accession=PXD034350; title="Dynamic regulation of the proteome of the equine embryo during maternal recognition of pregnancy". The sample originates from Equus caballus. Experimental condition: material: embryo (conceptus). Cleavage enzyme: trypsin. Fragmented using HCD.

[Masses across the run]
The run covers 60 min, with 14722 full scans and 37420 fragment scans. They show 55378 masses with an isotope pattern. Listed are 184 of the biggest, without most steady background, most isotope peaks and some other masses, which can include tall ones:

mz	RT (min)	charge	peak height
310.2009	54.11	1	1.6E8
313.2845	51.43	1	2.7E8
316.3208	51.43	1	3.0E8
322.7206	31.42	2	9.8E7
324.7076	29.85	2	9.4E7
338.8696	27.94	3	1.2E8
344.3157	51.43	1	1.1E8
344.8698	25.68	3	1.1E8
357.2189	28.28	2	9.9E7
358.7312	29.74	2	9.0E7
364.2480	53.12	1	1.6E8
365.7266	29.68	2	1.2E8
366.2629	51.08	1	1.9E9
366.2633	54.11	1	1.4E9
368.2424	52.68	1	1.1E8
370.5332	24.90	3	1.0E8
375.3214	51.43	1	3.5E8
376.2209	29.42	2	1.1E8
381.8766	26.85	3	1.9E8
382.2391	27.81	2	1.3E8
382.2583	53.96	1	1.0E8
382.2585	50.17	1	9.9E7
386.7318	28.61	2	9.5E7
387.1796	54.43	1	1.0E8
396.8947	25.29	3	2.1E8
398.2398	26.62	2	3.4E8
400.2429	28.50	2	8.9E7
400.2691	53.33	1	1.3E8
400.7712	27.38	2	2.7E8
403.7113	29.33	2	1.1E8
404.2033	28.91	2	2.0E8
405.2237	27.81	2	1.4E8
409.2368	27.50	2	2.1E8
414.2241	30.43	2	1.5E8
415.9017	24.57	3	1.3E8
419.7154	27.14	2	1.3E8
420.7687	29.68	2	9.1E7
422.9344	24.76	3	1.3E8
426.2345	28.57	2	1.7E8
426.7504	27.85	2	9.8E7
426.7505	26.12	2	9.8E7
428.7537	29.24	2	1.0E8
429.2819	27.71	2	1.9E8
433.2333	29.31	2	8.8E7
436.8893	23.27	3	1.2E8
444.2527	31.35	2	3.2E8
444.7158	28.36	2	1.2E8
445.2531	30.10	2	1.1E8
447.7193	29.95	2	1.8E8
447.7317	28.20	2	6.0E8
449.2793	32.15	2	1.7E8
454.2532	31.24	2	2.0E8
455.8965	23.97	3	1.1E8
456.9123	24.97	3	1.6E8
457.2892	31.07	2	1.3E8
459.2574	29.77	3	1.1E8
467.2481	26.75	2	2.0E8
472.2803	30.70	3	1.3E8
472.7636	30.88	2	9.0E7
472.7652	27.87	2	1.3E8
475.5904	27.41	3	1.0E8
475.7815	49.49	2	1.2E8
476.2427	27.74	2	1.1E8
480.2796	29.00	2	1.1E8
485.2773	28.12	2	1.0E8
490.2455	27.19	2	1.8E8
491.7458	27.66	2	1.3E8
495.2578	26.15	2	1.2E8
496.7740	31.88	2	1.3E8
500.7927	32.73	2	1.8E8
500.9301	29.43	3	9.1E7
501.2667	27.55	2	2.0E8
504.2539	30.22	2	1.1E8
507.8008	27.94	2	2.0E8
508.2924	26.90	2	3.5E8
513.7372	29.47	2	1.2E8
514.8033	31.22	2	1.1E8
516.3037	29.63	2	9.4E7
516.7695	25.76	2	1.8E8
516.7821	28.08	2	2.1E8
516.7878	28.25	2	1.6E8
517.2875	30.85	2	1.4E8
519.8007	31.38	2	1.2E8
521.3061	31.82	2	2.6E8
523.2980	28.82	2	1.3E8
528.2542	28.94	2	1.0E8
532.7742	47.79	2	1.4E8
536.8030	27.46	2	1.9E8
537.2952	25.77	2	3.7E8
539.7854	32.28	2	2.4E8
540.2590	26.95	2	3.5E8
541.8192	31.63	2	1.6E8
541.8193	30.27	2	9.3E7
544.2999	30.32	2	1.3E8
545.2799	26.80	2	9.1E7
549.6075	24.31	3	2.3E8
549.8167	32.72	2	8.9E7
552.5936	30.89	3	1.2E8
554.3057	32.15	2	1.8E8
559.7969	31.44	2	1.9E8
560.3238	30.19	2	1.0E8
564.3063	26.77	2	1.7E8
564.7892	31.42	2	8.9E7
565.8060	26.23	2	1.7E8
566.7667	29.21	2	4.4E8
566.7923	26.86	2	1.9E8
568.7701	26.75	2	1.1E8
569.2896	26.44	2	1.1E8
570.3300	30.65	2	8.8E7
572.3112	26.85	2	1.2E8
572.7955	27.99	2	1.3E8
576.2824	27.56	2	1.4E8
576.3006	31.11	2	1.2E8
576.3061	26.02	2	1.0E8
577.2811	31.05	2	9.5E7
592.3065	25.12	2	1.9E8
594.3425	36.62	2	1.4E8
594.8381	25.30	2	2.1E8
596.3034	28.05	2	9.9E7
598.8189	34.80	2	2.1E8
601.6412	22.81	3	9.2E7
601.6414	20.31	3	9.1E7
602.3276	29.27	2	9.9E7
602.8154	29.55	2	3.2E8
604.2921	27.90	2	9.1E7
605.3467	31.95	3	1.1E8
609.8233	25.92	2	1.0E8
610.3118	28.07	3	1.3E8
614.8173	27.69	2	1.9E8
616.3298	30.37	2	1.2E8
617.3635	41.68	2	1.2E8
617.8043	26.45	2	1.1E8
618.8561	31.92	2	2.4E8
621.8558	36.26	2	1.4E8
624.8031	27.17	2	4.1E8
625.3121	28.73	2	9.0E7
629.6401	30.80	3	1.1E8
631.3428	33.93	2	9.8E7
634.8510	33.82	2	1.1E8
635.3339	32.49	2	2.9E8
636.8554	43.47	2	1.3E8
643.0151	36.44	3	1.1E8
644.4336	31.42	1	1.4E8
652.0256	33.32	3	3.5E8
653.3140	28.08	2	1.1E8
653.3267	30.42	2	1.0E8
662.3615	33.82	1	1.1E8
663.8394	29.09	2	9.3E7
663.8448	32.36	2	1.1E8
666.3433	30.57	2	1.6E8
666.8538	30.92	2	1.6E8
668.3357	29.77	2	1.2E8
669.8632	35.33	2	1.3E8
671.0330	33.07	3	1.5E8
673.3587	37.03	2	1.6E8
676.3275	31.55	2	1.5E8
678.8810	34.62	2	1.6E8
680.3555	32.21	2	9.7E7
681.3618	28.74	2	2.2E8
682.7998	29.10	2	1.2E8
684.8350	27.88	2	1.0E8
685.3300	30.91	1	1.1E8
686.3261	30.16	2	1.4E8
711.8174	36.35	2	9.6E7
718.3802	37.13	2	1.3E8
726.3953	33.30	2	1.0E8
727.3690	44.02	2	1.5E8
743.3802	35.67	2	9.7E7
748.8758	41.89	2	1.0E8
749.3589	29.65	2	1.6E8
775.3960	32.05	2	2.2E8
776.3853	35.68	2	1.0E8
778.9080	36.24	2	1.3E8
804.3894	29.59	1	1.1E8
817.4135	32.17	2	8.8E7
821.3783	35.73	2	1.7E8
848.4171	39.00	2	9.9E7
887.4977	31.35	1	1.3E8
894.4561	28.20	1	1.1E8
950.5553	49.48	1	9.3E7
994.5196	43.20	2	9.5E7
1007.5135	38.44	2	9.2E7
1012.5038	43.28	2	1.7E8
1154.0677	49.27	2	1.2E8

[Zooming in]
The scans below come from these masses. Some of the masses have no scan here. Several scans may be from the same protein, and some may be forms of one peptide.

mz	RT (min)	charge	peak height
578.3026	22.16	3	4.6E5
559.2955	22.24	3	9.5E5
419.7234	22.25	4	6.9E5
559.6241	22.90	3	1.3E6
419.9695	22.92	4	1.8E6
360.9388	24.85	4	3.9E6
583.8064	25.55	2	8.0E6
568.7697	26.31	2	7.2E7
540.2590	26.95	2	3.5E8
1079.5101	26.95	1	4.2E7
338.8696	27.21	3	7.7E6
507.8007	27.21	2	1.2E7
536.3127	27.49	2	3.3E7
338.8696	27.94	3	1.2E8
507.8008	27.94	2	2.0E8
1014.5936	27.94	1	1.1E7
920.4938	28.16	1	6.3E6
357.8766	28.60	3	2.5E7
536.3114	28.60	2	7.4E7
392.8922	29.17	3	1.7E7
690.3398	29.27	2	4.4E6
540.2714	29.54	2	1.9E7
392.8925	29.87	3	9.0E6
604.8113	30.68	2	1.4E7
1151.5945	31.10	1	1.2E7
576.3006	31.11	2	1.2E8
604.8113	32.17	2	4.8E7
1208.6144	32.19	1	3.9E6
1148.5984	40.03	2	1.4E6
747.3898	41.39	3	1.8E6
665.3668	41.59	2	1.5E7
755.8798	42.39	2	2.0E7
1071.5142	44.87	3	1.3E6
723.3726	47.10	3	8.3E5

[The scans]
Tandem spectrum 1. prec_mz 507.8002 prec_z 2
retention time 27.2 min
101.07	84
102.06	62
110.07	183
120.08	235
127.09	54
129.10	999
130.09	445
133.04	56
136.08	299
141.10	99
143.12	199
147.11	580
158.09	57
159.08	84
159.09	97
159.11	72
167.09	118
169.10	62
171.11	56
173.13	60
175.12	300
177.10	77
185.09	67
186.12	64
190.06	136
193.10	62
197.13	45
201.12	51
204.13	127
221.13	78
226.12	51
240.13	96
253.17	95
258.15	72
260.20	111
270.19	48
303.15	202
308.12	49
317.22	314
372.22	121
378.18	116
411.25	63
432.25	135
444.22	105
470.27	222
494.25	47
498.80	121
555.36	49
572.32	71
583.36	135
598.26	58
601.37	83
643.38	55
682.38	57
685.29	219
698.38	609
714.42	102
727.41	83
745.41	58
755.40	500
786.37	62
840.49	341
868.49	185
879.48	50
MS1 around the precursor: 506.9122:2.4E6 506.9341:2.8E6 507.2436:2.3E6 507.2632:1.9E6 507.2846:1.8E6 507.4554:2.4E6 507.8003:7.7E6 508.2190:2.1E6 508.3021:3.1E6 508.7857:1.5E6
Fragment assignments:
147.11  y1 +K
260.20  y2 +L
317.22  y3 +G
432.25  y4 +D
745.41  y7 +AEI
270.19  b2 +LR
470.27  b4 +AE
583.36  b5 +I
698.38  b6 +D
755.40  b7 +G
868.49  b8 +L
129.10  y1-H2O
130.09  y1-NH3
253.17  b2-NH3
555.36  a5
727.41  a7
840.49  a8
498.80  precursor-H2O 2+
102.06  imm E
Peptide matches:
#1 LRAEIDGLK - 99%
From: Keratin, type II cytoskeletal 8 (KRT8, F6WKL7) (or a close relative)

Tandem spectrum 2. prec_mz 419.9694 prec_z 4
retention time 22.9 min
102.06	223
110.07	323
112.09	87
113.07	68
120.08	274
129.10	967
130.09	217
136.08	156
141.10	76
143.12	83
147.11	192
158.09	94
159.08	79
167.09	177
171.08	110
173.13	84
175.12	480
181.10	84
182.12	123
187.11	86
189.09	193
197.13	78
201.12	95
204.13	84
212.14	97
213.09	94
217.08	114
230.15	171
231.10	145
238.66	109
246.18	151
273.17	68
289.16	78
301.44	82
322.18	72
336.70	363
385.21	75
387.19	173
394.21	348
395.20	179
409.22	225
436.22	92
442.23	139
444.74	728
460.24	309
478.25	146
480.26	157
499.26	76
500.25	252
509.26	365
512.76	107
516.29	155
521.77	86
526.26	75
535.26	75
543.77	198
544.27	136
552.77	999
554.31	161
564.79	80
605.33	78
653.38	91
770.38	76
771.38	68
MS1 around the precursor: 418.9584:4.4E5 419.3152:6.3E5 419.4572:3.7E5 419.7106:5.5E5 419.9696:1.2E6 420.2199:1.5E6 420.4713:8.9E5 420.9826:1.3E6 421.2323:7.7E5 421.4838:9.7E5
Fragment assignments:
175.12  y1 +R
289.16  y2 +N
516.29  y4 +NI
336.70  y5 2+ +R
394.21  y6 2+ +N(deam)
444.74  y7 2+ +T
509.26  y8 2+ +E
552.77  y9 2+ +S
230.15  b2 +TK
460.24  b4 +TE
395.20  b7 2+ +ISE
158.09  y1-NH3
499.26  y4-NH3
770.38  y6-NH3
436.22  y7-NH3 2+
500.25  y8-H2O 2+
543.77  y9-H2O 2+
212.14  b2-H2O
442.23  b4-H2O
173.13  internal IS-CO
189.09  internal SE-CO
201.12  internal IS
213.09  internal TE-H2O
217.08  internal SE
231.10  internal TE
102.06  imm E
112.09  imm R-NH3
Peptide matches:
#1 TKTEISETN(deam)RNINR - 95%
From: Keratin, type II cytoskeletal 8 (KRT8, F6WKL7) (or a close relative)

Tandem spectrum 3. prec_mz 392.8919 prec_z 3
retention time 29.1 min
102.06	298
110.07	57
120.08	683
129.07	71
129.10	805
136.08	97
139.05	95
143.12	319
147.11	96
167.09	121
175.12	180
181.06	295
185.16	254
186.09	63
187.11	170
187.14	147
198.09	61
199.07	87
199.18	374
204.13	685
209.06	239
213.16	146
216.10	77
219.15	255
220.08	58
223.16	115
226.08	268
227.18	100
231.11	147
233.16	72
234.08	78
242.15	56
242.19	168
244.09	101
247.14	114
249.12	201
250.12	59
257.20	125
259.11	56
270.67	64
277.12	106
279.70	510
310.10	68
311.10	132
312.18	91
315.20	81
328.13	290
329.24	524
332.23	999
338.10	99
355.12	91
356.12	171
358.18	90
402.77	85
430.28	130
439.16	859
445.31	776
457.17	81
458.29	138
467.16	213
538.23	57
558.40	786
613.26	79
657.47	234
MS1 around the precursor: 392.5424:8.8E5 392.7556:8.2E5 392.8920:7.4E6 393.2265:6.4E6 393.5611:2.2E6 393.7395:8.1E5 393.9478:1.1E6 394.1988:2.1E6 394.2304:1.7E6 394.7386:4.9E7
Fragment assignments:
204.13  y1 +K(cam)
332.23  y2 +K
445.31  y3 +I
223.16  y3 2+
279.70  y4 2+ +L
657.47  y5 +V
329.24  y5 2+
402.77  y6 2+ +F
244.09  b2 +EN
187.11  y1-NH3
315.20  y2-NH3
458.29  y7-H2O 2+
226.08  b2-H2O
355.12  b3-H2O
102.06  a1
216.10  a2
185.16  internal VL-CO
199.18  internal LI-CO
213.16  internal VL
219.15  internal FV-CO
227.18  internal LI
242.19  internal IK
247.14  internal FV
249.12  internal EF-CO
259.11  internal EF-H2O
277.12  internal EF
120.08  imm F
Peptide matches:
#1 ENEFVLIKK(cam) - 55%
#2 ENEFVLIK(cam)K - 15%
#3 another sequence or form - 30%
From: Keratin, type II cytoskeletal 8 (KRT8, F6WKL7) (or a close relative), if the peptide is right

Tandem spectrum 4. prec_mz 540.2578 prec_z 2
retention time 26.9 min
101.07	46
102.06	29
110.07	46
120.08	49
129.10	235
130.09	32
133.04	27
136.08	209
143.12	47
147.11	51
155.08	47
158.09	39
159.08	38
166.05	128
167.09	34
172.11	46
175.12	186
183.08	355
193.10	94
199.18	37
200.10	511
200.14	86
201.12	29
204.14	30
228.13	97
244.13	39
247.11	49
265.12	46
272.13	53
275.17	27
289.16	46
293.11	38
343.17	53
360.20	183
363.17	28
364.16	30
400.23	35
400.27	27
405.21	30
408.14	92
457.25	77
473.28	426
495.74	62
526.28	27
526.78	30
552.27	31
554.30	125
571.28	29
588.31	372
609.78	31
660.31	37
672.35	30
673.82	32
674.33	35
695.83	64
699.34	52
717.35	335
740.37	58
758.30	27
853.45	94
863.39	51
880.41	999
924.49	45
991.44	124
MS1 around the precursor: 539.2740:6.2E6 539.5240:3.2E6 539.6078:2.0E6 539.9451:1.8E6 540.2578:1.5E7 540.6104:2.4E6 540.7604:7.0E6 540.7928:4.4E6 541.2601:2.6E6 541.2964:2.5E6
Fragment assignments:
175.12  y1 +R
289.16  y2 +N
360.20  y3 +A
473.28  y4 +I
588.31  y5 +D
717.35  y6 +E
880.41  y7 +Y
200.10  b2 +AQ
363.17  b3 +Y
158.09  y1-NH3
272.13  y2-NH3
343.17  y3-NH3
571.28  y5-NH3
699.34  y6-H2O
863.39  y7-NH3
991.44  y8-NH3
495.74  y8-H2O 2+
183.08  b2-NH3
172.11  a2
265.12  internal YE-CO
293.11  internal YE
408.14  internal YED
101.07  imm Q
102.06  imm E
136.08  imm Y
Peptide matches:
#1 AQYEDIANR - 99%
From: Keratin, type II cytoskeletal 8 (KRT8, F6WKL7) (or a close relative)

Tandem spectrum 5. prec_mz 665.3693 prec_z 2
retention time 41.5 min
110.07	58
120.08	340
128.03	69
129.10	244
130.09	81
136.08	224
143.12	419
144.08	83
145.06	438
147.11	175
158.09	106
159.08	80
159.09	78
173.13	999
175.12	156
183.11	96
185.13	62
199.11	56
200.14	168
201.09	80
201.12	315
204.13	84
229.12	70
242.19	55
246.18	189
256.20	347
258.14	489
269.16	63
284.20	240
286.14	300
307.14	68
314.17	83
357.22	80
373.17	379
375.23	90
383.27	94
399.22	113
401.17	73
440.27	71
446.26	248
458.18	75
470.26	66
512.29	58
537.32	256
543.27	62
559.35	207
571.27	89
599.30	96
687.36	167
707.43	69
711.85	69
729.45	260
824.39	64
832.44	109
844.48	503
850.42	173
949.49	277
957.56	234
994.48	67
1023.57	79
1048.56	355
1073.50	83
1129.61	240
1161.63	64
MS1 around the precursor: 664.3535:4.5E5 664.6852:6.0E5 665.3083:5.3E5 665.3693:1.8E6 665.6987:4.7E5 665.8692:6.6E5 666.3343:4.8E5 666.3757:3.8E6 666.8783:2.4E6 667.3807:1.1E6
Fragment assignments:
147.11  y1 +K
246.18  y2 +V
375.23  y3 +E
446.26  y4 +A
559.35  y5 +I
729.45  y7 +GI
844.48  y8 +D
957.56  y9 +L
1129.61  y10 +D(cam)
201.12  b2 +SL
373.17  b3 +D(cam)
129.10  y1-H2O
130.09  y1-NH3
357.22  y3-H2O
183.11  b2-H2O
173.13  a2
284.20  internal GII
286.14  internal LDG
314.17  internal IAE
399.22  internal LD(cam)L
401.17  internal D(cam)LD
Peptide matches:
#1 SLD(cam)LDGIIAEVK - 75%
#2 another sequence or form - 25%
From: Keratin, type II cytoskeletal 8 (KRT8, F6WKL7) (or a close relative), if the peptide is right

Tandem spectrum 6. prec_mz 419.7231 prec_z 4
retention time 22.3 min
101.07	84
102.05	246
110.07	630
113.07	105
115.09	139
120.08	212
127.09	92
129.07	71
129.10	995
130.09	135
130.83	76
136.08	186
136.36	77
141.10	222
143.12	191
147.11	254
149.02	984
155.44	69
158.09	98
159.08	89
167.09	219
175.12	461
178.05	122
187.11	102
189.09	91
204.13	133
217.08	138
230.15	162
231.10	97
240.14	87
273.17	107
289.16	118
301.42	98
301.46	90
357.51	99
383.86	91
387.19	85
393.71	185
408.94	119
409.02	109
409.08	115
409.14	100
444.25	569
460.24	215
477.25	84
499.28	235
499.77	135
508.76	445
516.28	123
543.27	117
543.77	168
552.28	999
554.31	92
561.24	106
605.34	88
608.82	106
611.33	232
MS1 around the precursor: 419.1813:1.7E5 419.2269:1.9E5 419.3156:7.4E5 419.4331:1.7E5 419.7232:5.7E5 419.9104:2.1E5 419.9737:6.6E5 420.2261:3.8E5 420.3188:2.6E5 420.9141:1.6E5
Against scan 2, the neutral mass is about 0.99 Da lighter. Recurring here: that scan's b2, b4, y1, y2 and y4. Moved by the same mass, divided by the ion's charge: that scan's y6 2+ to 393.71, y7 2+ to 444.25, y8 2+ to 508.76, y9 2+ to 552.28.
Fragment assignments:
175.12  y1 +R
289.16  y2 +N
516.28  y4 +NI
393.71  y6 2+ +NR
444.25  y7 2+ +T
508.76  y8 2+ +E
552.28  y9 2+ +S
608.82  y10 2+ +I
230.15  b2 +TK
460.24  b4 +TE
158.09  y1-NH3
499.77  y8-H2O 2+
543.27  y9-H2O 2+
543.77  y9-NH3 2+
102.05  imm E
Peptide matches:
#1 TKTEISETNRNINR - 99%
From: Keratin, type II cytoskeletal 8 (KRT8, F6WKL7) (or a close relative)

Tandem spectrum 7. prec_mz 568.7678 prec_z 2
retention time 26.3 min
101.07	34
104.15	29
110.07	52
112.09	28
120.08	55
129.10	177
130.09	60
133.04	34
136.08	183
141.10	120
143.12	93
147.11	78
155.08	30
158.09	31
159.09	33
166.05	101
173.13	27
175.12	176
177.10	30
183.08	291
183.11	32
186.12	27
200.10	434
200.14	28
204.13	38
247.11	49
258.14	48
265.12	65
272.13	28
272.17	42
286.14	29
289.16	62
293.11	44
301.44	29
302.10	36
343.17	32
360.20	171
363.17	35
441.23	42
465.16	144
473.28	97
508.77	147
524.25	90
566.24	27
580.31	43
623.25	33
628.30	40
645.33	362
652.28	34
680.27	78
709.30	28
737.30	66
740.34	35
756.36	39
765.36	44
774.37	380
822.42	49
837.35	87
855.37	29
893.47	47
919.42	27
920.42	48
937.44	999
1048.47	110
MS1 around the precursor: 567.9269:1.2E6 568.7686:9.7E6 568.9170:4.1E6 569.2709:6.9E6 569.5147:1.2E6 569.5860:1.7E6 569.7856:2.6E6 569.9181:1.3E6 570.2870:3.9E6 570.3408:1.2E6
Relative to scan 4, the neutral mass is about 57.02 Da heavier. The peaks in common include scan 4's b2, b3, y1, y2, y3 and y4. Moved by the same mass: that scan's y5 to 645.33, y6 to 774.37, y7 to 937.44.
Fragment assignments:
175.12  y1 +R
289.16  y2 +N
360.20  y3 +A
473.28  y4 +I
645.33  y5 +D(cam)
774.37  y6 +E
937.44  y7 +Y
200.10  b2 +AQ
363.17  b3 +Y
158.09  y1-NH3
272.13  y2-NH3
343.17  y3-NH3
628.30  y5-NH3
756.36  y6-H2O
919.42  y7-H2O
1048.47  y8-NH3
524.25  y8-H2O 2+
183.08  b2-NH3
258.14  internal D(cam)I-CO
265.12  internal YE-CO
286.14  internal D(cam)I
293.11  internal YE
302.10  internal ED(cam)
465.16  internal YED(cam)
101.07  imm Q
112.09  imm R-NH3
136.08  imm Y
Peptide matches:
#1 AQYED(cam)IANR - 75%
#2 another sequence or form - 25%
From: Keratin, type II cytoskeletal 8 (KRT8, F6WKL7) (or a close relative), if the peptide is right

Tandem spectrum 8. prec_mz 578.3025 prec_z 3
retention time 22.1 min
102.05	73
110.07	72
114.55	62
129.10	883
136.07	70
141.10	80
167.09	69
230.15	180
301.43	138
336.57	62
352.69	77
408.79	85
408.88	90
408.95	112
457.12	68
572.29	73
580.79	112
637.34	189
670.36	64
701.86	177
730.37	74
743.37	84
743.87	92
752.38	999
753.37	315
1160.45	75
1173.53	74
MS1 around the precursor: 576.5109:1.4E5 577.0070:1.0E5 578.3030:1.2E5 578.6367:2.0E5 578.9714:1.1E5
Fragment assignments:
580.79  y9 2+
637.34  y10 2+ +I
701.86  y11 2+ +E
752.38  y12 2+ +T
230.15  b2 +TK
743.37  y12-H2O 2+
743.87  y12-NH3 2+
102.05  imm E
Peptide matches:
#1 TKTEISE(cam)TNRNINR - 35%
#2 another sequence or form - 65%
From: Keratin, type II cytoskeletal 8 (KRT8, F6WKL7) (or a close relative), if the peptide is right

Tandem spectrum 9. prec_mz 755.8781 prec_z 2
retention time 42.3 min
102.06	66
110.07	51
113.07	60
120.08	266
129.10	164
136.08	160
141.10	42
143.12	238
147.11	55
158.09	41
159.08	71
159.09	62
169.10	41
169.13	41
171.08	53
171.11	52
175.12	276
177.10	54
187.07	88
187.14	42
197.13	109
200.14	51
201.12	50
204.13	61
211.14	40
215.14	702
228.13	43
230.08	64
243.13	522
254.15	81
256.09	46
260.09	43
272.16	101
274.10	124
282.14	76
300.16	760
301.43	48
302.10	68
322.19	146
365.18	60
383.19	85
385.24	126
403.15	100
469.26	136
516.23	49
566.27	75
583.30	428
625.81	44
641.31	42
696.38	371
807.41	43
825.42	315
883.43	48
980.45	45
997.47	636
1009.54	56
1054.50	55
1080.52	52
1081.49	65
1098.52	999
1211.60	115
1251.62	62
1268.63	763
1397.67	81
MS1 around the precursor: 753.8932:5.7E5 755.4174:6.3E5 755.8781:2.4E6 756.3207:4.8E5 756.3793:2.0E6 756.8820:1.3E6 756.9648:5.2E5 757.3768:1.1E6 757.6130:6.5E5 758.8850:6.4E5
Fragment assignments:
175.12  y1 +R
322.19  y2 +F
469.26  y3 +F
583.30  y4 +N
696.38  y5 +I
825.42  y6 +E
997.47  y7 +D(cam)
1098.52  y8 +T
1211.60  y9 +L
1268.63  y10 +G
1397.67  y11 +E
243.13  b2 +LE
300.16  b3 +G
158.09  y1-NH3
566.27  y4-NH3
807.41  y6-H2O
980.45  y7-NH3
1080.52  y8-H2O
1081.49  y8-NH3
625.81  y10-H2O 2+
282.14  b3-H2O
215.14  a2
272.16  a3
143.12  internal GL-CO
159.08  internal EG-CO
171.11  internal GL
187.07  internal EG
200.14  internal IN-CO
228.13  internal IN
256.09  internal TD(cam)-H2O
274.10  internal TD(cam)
302.10  internal D(cam)E
403.15  internal TD(cam)E
516.23  internal LTD(cam)E
102.06  imm E
120.08  imm F
Peptide matches:
#1 LEGLTD(cam)EINFFR - 90%
From: Keratin, type II cytoskeletal 8 (KRT8, F6WKL7) (or a close relative)

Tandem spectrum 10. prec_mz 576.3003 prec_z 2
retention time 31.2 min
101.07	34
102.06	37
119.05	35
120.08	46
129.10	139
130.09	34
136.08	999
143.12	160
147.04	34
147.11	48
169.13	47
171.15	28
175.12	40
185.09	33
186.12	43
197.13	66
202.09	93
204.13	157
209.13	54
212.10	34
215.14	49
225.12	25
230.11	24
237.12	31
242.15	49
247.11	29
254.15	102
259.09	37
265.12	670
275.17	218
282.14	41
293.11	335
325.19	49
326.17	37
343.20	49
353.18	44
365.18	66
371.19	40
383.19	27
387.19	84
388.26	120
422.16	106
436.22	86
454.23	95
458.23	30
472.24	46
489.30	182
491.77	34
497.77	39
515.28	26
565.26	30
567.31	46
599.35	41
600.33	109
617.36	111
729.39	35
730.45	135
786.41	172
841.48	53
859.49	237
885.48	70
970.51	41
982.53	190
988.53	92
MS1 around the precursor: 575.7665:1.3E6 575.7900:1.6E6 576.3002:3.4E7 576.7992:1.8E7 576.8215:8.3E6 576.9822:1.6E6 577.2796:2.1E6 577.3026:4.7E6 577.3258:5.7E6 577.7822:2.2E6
Fragment assignments:
147.11  y1 +K
204.13  y2 +G
275.17  y3 +A
388.26  y4 +L
489.30  y5 +T
617.36  y6 +Q
730.45  y7 +L
859.49  y8 +E
988.53  y9 +E
293.11  b2 +YE
422.16  b3 +E
129.10  y1-H2O
130.09  y1-NH3
186.12  y2-H2O
599.35  y6-H2O
600.33  y6-NH3
841.48  y8-H2O
970.51  y9-H2O
265.12  a2
197.13  internal TL-H2O
212.10  internal QT-H2O
215.14  internal TL
230.11  internal QT
242.15  internal LQ
259.09  internal EE
325.19  internal LQT-H2O
343.20  internal LQT
353.18  internal ELQ-H2O
371.19  internal ELQ
472.24  internal ELQT
101.07  imm Q
102.06  imm E
136.08  imm Y
Peptide matches:
#1 YEELQTLAGK - 99%
From: Keratin, type II cytoskeletal 8 (KRT8, F6WKL7) (or a close relative)

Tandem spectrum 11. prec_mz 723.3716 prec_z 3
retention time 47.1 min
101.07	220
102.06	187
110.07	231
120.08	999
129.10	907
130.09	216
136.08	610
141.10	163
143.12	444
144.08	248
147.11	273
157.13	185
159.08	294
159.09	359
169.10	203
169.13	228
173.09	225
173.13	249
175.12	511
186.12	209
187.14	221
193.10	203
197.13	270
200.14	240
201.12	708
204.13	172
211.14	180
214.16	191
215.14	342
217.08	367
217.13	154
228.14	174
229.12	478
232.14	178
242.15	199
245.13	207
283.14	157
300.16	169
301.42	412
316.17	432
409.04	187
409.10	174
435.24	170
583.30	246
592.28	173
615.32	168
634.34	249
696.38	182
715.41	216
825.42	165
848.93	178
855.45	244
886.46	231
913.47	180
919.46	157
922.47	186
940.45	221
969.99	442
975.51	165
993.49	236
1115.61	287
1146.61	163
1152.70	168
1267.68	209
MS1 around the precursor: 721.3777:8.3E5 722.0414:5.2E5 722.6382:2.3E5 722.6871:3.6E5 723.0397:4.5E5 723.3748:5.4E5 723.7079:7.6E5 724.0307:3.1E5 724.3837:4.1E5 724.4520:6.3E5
Fragment assignments:
175.12  y1 +R
583.30  y4 +NFF
696.38  y5 +I
825.42  y6 +E
940.45  y7 +D
848.93  y14 2+
913.47  y15 2+ +E
969.99  y16 2+ +L
229.12  b2 +VE
201.12  a2
300.16  internal LEG
102.06  imm E
120.08  imm F
Peptide matches:
#1 VELESRLEGLTDEINFFR as its M+1 isotope - 90%
From: Keratin, type II cytoskeletal 8 (KRT8, F6WKL7) (or a close relative)

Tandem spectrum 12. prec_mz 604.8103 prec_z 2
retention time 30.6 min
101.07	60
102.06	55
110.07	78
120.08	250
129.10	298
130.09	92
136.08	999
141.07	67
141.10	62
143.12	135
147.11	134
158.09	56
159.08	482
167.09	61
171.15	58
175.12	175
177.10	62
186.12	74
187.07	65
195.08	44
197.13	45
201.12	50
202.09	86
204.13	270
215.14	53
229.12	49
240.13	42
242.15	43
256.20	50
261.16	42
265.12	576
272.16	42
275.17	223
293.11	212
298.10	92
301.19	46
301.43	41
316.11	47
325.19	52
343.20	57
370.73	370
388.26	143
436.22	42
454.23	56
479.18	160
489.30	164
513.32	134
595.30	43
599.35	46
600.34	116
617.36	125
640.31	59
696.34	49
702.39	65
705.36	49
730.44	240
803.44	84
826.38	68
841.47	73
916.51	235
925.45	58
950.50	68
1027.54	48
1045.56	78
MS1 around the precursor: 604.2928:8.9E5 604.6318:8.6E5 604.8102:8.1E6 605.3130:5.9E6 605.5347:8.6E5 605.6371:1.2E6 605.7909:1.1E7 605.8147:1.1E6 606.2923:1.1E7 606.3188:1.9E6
Against scan 10, the neutral mass is about 57.02 Da heavier. Shared peaks include that scan's b2, y1, y2, y3, y4, y5, y6 and y7. Moved by the same mass: that scan's b3 to 479.18, y8 to 916.51, y9 to 1045.56.
Fragment assignments:
147.11  y1 +K
204.13  y2 +G
275.17  y3 +A
388.26  y4 +L
489.30  y5 +T
617.36  y6 +Q
730.44  y7 +L
916.51  y8 +E(cam)
1045.56  y9 +E
293.11  b2 +YE
479.18  b3 +E(cam)
129.10  y1-H2O
130.09  y1-NH3
186.12  y2-H2O
599.35  y6-H2O
600.34  y6-NH3
1027.54  y9-H2O
265.12  a2
197.13  internal TL-H2O
215.14  internal TL
242.15  internal LQ
298.10  internal EE(cam)-H2O
316.11  internal EE(cam)
325.19  internal LQT-H2O
343.20  internal LQT
101.07  imm Q
102.06  imm E
136.08  imm Y
Peptide matches:
#1 YEE(cam)LQTLAGK - 90%
From: Keratin, type II cytoskeletal 8 (KRT8, F6WKL7) (or a close relative)

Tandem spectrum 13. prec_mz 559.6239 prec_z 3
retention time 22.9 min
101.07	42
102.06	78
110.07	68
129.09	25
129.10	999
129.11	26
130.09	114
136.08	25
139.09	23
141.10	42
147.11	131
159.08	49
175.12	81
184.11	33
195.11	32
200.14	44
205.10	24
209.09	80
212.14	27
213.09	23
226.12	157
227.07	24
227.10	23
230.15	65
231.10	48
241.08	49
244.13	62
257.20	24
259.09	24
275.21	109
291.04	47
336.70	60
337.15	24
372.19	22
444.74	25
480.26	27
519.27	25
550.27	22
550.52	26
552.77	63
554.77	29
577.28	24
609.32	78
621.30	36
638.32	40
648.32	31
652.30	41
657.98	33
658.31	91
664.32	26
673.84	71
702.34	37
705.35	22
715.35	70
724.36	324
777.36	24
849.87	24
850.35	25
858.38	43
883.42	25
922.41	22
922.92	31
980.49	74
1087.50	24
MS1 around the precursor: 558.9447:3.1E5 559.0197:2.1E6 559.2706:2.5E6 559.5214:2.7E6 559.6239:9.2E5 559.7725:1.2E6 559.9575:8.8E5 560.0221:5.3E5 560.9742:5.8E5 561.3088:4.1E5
The same neutral mass as scan 2, in a different charge state and at about the same time. The peaks in common include scan 2's b2, y1, y5 2+, y7 2+ and y9 2+.
Fragment assignments:
175.12  y1 +R
336.70  y5 2+
444.74  y7 2+ +TN(deam)
552.77  y9 2+ +SE
609.32  y10 2+ +I
673.84  y11 2+ +E
724.36  y12 2+ +T
230.15  b2 +TK
638.32  b11 2+
1087.50  y9-NH3
715.35  y12-H2O 2+
212.14  b2-H2O
102.06  imm E
129.11  imm R
Peptide matches:
#1 TKTEISETN(deam)RNINR - 85%
#2 TKTEISETNRN(deam)INR - 10%
From: Keratin, type II cytoskeletal 8 (KRT8, F6WKL7) (or a close relative)

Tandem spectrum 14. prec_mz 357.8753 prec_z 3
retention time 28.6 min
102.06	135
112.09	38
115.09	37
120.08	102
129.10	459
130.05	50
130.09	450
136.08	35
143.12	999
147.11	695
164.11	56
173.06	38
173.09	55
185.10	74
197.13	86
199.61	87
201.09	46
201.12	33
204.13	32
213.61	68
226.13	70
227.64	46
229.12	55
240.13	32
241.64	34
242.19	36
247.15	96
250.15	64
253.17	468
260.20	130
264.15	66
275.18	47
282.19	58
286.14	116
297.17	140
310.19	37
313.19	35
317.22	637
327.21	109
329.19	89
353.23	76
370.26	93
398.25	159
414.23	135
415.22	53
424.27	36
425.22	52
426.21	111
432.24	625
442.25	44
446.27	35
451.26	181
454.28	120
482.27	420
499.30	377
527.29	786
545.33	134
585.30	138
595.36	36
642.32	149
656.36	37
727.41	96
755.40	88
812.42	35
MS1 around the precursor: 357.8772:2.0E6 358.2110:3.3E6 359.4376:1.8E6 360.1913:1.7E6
Relative to scan 1, the neutral mass is about 57.02 Da heavier. Shared peaks include scan 1's y1, y2, y3 and y4. Moved by the same mass: scan 1's b2 to 327.21, b4 to 527.29, b6 to 755.40, b7 to 812.42.
Fragment assignments:
147.11  y1 +K
260.20  y2 +L
317.22  y3 +G
432.24  y4 +D
545.33  y5 +I
451.26  y8 2+ +RAE
327.21  b2 +(cam)-LR
164.11  b2 2+
398.25  b3 +A
527.29  b4 +E
264.15  b4 2+
755.40  b6 +ID
812.42  b7 +G
129.10  y1-H2O
130.09  y1-NH3
242.19  y2-H2O
414.23  y4-H2O
656.36  y6-H2O
442.25  y8-H2O 2+
310.19  b2-NH3
143.12  a1
370.26  a3
499.30  a4
727.41  a6
173.06  internal DG
173.09  internal AE-CO
201.09  internal AE
201.12  internal ID-CO
229.12  internal ID
286.14  internal IDG
102.06  imm E
112.09  imm R-NH3
Peptide matches:
#1 (cam)-LRAEIDGLK - 90%
From: Keratin, type II cytoskeletal 8 (KRT8, F6WKL7) (or a close relative)

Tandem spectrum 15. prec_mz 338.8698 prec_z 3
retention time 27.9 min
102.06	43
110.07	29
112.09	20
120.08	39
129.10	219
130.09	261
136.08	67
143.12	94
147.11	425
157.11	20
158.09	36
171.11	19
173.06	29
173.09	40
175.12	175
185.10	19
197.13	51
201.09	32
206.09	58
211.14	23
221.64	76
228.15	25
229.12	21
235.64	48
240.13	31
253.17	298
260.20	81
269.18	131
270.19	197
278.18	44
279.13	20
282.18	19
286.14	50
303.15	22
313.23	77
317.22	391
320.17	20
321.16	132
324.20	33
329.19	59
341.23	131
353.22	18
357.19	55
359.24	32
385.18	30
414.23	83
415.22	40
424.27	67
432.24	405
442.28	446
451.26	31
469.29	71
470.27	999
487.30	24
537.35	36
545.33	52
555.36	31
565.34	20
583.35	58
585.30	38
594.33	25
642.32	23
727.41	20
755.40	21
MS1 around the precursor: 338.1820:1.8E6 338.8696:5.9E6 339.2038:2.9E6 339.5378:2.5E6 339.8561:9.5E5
Same neutral mass as scan 1, in a different charge state. Shared peaks include that scan's b2, b4, b5, b7, y1, y2, y3 and y4.
Fragment assignments:
147.11  y1 +K
260.20  y2 +L
317.22  y3 +G
432.24  y4 +D
545.33  y5 +I
451.26  y8 2+ +RAE
270.19  b2 +LR
341.23  b3 +A
470.27  b4 +E
235.64  b4 2+
583.35  b5 +I
755.40  b7 +DG
129.10  y1-H2O
130.09  y1-NH3
414.23  y4-H2O
415.22  y4-NH3
253.17  b2-NH3
324.20  b3-NH3
565.34  b5-H2O
313.23  a3
442.28  a4
555.36  a5
727.41  a7
143.12  internal GL-CO
171.11  internal GL
173.06  internal DG
173.09  internal AE-CO
201.09  internal AE
228.15  internal RA
229.12  internal ID
286.14  internal IDG
357.19  internal RAE
102.06  imm E
112.09  imm R-NH3
Peptide matches:
#1 LRAEIDGLK - 99%
From: Keratin, type II cytoskeletal 8 (KRT8, F6WKL7) (or a close relative)

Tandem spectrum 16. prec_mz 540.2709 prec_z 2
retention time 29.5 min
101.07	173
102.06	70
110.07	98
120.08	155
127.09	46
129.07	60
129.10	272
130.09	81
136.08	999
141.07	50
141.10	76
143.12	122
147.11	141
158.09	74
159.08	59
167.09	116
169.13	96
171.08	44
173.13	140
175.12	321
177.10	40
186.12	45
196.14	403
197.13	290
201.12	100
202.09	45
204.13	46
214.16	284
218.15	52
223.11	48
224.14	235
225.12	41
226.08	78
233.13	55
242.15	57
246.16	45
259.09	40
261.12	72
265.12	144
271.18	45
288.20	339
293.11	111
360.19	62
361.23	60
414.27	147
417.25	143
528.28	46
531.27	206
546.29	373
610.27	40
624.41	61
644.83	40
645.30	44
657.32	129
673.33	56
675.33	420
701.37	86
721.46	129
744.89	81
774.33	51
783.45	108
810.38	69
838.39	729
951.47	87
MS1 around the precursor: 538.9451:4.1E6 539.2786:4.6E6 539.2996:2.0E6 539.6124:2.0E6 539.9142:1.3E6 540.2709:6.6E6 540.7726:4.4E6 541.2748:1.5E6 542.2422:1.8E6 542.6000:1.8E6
Fragment assignments:
175.12  y1 +R
288.20  y2 +I
417.25  y3 +E
546.29  y4 +E
675.33  y5 +E
838.39  y6 +Y
951.47  y7 +L
242.15  b2 +QL
158.09  y1-NH3
271.18  y2-NH3
528.28  y4-H2O
657.32  y5-H2O
224.14  b2-H2O
225.12  b2-NH3
774.33  b6-H2O
101.07  a1
214.16  a2
531.27  precursor-H2O 2+
259.09  internal EE
265.12  internal YE-CO
293.11  internal YE
102.06  imm E
136.08  imm Y
Peptide matches:
#1 QLYEEEIR - 99%
From: Keratin, type II cytoskeletal 8 (KRT8, F6WKL7) (or a close relative)

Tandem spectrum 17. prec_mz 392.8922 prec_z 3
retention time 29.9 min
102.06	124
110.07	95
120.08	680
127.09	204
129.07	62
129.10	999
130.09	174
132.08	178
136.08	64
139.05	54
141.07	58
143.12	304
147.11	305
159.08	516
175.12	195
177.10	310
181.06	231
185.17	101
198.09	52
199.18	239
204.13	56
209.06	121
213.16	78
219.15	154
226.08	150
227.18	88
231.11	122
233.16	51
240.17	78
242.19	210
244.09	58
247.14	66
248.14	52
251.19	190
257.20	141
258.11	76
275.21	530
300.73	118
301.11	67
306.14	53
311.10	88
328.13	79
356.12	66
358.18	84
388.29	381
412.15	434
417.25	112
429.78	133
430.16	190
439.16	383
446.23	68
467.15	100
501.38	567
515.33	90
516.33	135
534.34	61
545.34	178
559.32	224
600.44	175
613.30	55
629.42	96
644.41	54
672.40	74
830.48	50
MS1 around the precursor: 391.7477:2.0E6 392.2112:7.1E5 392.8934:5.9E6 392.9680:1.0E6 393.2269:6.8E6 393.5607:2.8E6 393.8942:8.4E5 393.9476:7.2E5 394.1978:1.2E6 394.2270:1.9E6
Fragment assignments:
147.11  y1 +K
275.21  y2 +K
388.29  y3 +I
501.38  y4 +L
251.19  y4 2+
600.44  y5 +V
300.73  y5 2+
244.09  b2 +EN
430.16  b3 +E(cam)
129.10  y1-H2O
130.09  y1-NH3
257.20  y2-H2O
226.08  b2-H2O
412.15  b3-H2O
102.06  a1
120.08  imm F
Peptide matches:
#1 ENE(cam)FVLIKK - 60%
#2 (cam)-ENEFVLIKK - 10%
#3 another sequence or form - 30%
From: Keratin, type II cytoskeletal 8 (KRT8, F6WKL7) (or a close relative), if the peptide is right

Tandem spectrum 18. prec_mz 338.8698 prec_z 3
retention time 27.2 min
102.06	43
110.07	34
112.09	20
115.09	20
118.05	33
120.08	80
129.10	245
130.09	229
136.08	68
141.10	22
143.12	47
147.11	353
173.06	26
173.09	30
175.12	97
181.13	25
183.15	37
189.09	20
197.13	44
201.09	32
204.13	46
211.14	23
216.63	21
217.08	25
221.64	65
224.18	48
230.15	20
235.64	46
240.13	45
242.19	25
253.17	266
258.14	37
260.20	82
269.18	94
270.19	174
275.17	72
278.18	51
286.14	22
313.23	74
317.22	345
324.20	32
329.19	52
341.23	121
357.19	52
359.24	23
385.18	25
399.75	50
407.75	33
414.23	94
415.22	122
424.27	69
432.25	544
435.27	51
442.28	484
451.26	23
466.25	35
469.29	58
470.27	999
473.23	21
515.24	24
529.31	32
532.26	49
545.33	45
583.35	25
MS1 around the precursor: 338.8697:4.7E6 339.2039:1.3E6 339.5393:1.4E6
The same precursor as scan 15. The peaks in common include scan 15's b4 2+, b5, y1, y2, y3, y4, y5 and y8 2+.
Fragment assignments:
147.11  y1 +K
260.20  y2 +L
317.22  y3 +G
432.25  y4 +D
216.63  y4 2+
545.33  y5 +I
451.26  y8 2+ +RAE
270.19  b2 +LR
341.23  b3 +A
470.27  b4 +E
235.64  b4 2+
583.35  b5 +I
129.10  y1-H2O
130.09  y1-NH3
242.19  y2-H2O
414.23  y4-H2O
415.22  y4-NH3
253.17  b2-NH3
324.20  b3-NH3
313.23  a3
442.28  a4
173.06  internal DG
173.09  internal AE-CO
201.09  internal AE
357.19  internal RAE
102.06  imm E
112.09  imm R-NH3
Peptide matches:
#1 LRAEIDGLK - 99%
From: Keratin, type II cytoskeletal 8 (KRT8, F6WKL7) (or a close relative)

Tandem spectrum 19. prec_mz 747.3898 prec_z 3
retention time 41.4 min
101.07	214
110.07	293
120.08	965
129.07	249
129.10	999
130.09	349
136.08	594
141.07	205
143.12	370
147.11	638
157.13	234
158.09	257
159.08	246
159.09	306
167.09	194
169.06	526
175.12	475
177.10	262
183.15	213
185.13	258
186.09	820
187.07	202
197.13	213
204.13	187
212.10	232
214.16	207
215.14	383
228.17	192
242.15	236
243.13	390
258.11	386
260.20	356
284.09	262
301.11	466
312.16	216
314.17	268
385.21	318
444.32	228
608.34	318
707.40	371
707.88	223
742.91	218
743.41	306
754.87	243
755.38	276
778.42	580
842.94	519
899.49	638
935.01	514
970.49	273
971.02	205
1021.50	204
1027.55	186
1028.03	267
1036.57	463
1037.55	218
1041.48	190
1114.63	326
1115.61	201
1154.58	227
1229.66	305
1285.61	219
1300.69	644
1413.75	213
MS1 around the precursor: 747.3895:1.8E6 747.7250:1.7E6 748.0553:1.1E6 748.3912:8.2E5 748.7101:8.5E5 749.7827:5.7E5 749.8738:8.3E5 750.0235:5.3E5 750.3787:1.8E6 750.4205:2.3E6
Fragment assignments:
147.11  y1 +K
260.20  y2 +I
444.32  y4 +LA
1114.63  y10
1229.66  y11 +D
1300.69  y12 +A
1413.75  y13 +I
742.91  y14 2+ +A
778.42  y15 2+ +A
842.94  y16 2+ +E
899.49  y17 2+ +L
935.01  y18 2+ +A
1028.03  y20 2+ +N(deam)A
186.09  b2 +GQ
301.11  b3 +N(deam)
129.10  y1-H2O
130.09  y1-NH3
169.06  b2-NH3
284.09  b3-NH3
158.09  a2
258.11  internal N(deam)AA
314.17  internal ALE
385.21  internal AALE
101.07  imm Q
743.41  y14 2+ 13C
Peptide matches:
#1 GQN(deam)AALEAAIADAEQRGELAIK - 90%
#2 GQ(deam)NAALEAAIADAEQRGELAIK - 10%
From: Keratin, type II cytoskeletal 8 (KRT8, F6WKL7) (or a close relative)

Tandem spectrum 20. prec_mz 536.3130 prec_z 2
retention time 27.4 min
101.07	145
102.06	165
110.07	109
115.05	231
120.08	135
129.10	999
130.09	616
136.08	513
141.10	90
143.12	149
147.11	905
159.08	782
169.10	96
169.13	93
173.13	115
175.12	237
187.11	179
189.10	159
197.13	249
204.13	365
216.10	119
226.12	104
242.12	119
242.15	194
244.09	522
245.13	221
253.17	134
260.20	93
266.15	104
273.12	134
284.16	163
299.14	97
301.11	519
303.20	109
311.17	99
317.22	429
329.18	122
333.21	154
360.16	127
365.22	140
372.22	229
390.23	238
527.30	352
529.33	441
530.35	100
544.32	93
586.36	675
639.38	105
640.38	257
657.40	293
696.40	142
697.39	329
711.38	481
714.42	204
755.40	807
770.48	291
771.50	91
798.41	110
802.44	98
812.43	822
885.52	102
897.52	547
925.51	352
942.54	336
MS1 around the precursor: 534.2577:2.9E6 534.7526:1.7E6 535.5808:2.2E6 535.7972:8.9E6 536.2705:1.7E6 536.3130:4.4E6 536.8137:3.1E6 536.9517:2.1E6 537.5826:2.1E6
Same neutral mass as scan 14, in a different charge state. A modification may sit on another residue here, which would move the fragments between the two sites. Shared peaks include scan 14's b6, b7, y1, y2 and y3.
Fragment assignments:
147.11  y1 +K
260.20  y2 +L
317.22  y3 +G
802.44  y7
640.38  b5
755.40  b6 +D
812.43  b7 +G
925.51  b8 +L
129.10  y1-H2O
130.09  y1-NH3
253.17  b2-NH3
897.52  a8
Peptide matches:
#1 LRAE(cam)IDGLK - 70%
#2 another sequence or form - 30%
From: Keratin, type II cytoskeletal 8 (KRT8, F6WKL7) (or a close relative), if the peptide is right

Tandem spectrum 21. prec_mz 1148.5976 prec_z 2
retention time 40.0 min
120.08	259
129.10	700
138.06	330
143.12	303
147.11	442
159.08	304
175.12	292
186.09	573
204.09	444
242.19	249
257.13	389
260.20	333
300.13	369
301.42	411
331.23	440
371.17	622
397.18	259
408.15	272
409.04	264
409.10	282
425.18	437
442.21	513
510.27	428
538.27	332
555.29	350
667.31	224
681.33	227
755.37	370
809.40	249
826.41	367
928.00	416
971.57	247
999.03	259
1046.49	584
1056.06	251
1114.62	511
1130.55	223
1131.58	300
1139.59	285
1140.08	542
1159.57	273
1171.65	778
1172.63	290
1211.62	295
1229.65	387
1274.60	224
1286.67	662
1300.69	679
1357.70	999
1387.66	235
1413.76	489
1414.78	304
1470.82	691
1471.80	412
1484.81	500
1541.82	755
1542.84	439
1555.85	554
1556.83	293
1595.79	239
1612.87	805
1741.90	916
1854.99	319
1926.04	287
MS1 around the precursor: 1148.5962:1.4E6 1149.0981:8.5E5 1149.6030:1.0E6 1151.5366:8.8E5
Relative to scan 19, this peptide measures about 56.03 Da heavier. Recurring here: that scan's b2, y1 and y2. Moved by the same mass, divided by the ion's charge: that scan's y20 2+ to 1056.06.
Fragment assignments:
147.11  y1 +K
260.20  y2 +I
331.23  y3 +A
971.57  y8
1171.65  y10 +AE
1286.67  y11 +D
1357.70  y12 +A
1470.82  y13 +I
1541.82  y14 +A
1612.87  y15 +A
1741.90  y16 +E
1854.99  y17 +L
928.00  y17 2+
1926.04  y18 +A
999.03  y19 2+ +A
1056.06  y20 2+ +N
186.09  b2 +GQ
300.13  b3 +N
371.17  b4 +A
442.21  b5 +A
555.29  b6 +L
755.37  b8 +EA
826.41  b9 +A
129.10  y1-H2O
242.19  y2-H2O
425.18  b5-NH3
538.27  b6-NH3
667.31  b7-NH3
1139.59  precursor-H2O 2+
1140.08  precursor-NH3 2+
257.13  internal NAA
Peptide matches:
#1 GQNAALEAAIADAEQRGE(cam)LAIK - 60%
#2 another sequence or form - 40%
From: Keratin, type II cytoskeletal 8 (KRT8, F6WKL7) (or a close relative), if the peptide is right

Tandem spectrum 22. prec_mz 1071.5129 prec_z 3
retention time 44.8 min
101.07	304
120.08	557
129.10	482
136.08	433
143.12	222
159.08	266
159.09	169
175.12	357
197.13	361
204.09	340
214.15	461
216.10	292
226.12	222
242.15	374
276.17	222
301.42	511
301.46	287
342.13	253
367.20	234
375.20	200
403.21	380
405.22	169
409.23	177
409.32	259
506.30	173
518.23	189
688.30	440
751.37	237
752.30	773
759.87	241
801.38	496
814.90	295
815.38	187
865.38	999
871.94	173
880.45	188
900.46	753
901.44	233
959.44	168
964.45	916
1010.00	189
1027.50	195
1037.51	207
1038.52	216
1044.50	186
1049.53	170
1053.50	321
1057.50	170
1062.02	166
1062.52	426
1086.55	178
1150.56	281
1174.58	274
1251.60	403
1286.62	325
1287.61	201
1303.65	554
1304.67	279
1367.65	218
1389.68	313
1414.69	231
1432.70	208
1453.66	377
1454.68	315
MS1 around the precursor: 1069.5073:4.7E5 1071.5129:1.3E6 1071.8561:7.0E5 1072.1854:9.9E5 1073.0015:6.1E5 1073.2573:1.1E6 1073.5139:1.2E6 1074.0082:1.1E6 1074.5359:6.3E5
Fragment assignments:
175.12  y1 +R
403.21  y3 +NN
518.23  y4 +D
752.30  y6 +SM(ox)
865.38  y7 +L
964.45  y8 +V
1150.56  y10 +SV
1251.60  y11 +T
1453.66  y13 +SD
242.15  b2 +QL
405.22  b3 +Y
1303.65  b10
759.87  b12 2+ +QS
880.45  b14 2+ +QI
1174.58  b20 2+
688.30  y6-CH4SO
801.38  y7-CH4SO
900.46  y8-CH4SO
1086.55  y10-CH4SO
1044.50  b8-NH3
1286.62  b10-NH3
1414.69  b11-NH3
751.37  b12-NH3 2+
814.90  b13-H2O 2+
871.94  b14-NH3 2+
101.07  a1
214.15  a2
216.10  internal QS
136.08  imm Y
Peptide matches:
#1 QLYEEEIRELQSQISDTSVVLSM(ox)DNNR - 99%
From: Keratin, type II cytoskeletal 8 (KRT8, F6WKL7) (or a close relative)

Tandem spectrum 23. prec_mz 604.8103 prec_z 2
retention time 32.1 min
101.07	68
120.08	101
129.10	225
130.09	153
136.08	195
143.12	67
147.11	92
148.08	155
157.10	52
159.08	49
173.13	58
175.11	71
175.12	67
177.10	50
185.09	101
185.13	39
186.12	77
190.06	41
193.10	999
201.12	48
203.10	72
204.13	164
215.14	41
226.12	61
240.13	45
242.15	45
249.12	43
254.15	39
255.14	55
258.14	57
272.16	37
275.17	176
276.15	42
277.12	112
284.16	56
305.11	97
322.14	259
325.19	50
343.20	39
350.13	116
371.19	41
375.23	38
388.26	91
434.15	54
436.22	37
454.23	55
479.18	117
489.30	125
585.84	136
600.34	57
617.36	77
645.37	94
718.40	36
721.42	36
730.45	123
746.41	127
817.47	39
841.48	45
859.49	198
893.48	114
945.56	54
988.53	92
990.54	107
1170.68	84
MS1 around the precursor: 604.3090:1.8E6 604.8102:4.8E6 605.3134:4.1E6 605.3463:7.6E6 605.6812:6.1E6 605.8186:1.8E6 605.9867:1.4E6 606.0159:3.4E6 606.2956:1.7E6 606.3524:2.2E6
The same precursor as scan 12. A modification may sit on another residue here, which would move the fragments between the two sites. The peaks in common include scan 12's b3, y1, y2, y3, y4, y5, y6 and y7.
Fragment assignments:
147.11  y1 +K
204.13  y2 +G
275.17  y3 +A
388.26  y4 +L
489.30  y5 +T
617.36  y6 +Q
730.45  y7 +L
859.49  y8 +E
988.53  y9 +E
350.13  b2 +(cam)-YE
479.18  b3 +E
129.10  y1-H2O
130.09  y1-NH3
186.12  y2-H2O
258.14  y3-NH3
600.34  y6-NH3
841.48  y8-H2O
193.10  a1
322.14  a2
185.13  internal LA
215.14  internal TL
242.15  internal LQ
325.19  internal LQT-H2O
343.20  internal LQT
371.19  internal ELQ
101.07  imm Q
136.08  imm Y
Peptide matches:
#1 (cam)-YEELQTLAGK - 85%
#2 another sequence or form - 15%
From: Keratin, type II cytoskeletal 8 (KRT8, F6WKL7) (or a close relative)

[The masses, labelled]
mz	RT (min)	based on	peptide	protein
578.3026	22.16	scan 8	TKTEISE(cam)TNRNINR (only a guess)	KRT8 (or a close relative), if the peptide is right
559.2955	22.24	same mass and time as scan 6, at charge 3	TKTEISETNRNINR	KRT8 (or a close relative)
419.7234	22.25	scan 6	TKTEISETNRNINR	KRT8 (or a close relative)
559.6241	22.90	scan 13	TKTEISETN(deam)RNINR (site uncertain)	KRT8 (or a close relative)
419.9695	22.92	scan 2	TKTEISETN(deam)RNINR	KRT8 (or a close relative)
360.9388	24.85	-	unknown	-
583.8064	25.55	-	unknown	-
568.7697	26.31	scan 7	AQYED(cam)IANR (uncertain)	KRT8 (or a close relative), if the peptide is right
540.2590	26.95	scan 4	AQYEDIANR	KRT8 (or a close relative)
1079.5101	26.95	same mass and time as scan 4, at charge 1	AQYEDIANR	KRT8 (or a close relative)
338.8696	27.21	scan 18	LRAEIDGLK	KRT8 (or a close relative)
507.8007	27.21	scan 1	LRAEIDGLK	KRT8 (or a close relative)
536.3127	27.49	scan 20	LRAE(cam)IDGLK (uncertain)	KRT8 (or a close relative), if the peptide is right
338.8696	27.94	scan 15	LRAEIDGLK	KRT8 (or a close relative)
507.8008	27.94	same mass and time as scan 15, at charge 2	LRAEIDGLK	KRT8 (or a close relative)
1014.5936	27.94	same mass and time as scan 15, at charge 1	LRAEIDGLK	KRT8 (or a close relative)
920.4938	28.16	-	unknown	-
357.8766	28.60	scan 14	(cam)-LRAEIDGLK	KRT8 (or a close relative)
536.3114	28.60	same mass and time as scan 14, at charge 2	(cam)-LRAEIDGLK	KRT8 (or a close relative)
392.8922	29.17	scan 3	ENEFVLIKK(cam) (uncertain)	KRT8 (or a close relative), if the peptide is right
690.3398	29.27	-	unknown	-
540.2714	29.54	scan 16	QLYEEEIR	KRT8 (or a close relative)
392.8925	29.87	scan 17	ENE(cam)FVLIKK (uncertain)	KRT8 (or a close relative), if the peptide is right
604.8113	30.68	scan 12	YEE(cam)LQTLAGK	KRT8 (or a close relative)
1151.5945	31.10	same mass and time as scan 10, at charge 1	YEELQTLAGK	KRT8 (or a close relative)
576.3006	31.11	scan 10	YEELQTLAGK	KRT8 (or a close relative)
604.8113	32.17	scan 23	(cam)-YEELQTLAGK	KRT8 (or a close relative)
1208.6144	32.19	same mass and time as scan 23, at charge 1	(cam)-YEELQTLAGK	KRT8 (or a close relative)
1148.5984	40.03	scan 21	GQNAALEAAIADAEQRGE(cam)LAIK (uncertain)	KRT8 (or a close relative), if the peptide is right
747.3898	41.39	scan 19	GQN(deam)AALEAAIADAEQRGELAIK (site uncertain)	KRT8 (or a close relative)
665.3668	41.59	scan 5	SLD(cam)LDGIIAEVK (uncertain)	KRT8 (or a close relative), if the peptide is right
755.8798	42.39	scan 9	LEGLTD(cam)EINFFR	KRT8 (or a close relative)
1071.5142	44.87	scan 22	QLYEEEIRELQSQISDTSVVLSM(ox)DNNR	KRT8 (or a close relative)
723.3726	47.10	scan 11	VELESRLEGLTDEINFFR as its M+1 isotope	KRT8 (or a close relative)

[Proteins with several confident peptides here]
- Scans 1, 2, 4, 6, 9, 10, 11, 12, 13, 14, 15, 16, 18, 19, 22 and 23: 9 peptides of Keratin, type II cytoskeletal 8 (KRT8, F6WKL7). These scans cover residues 214-258, 271-279, 292-301 and 309-353 of its 492 residues. Scans 3, 5, 7, 8, 17, 20 and 21 may belong here too.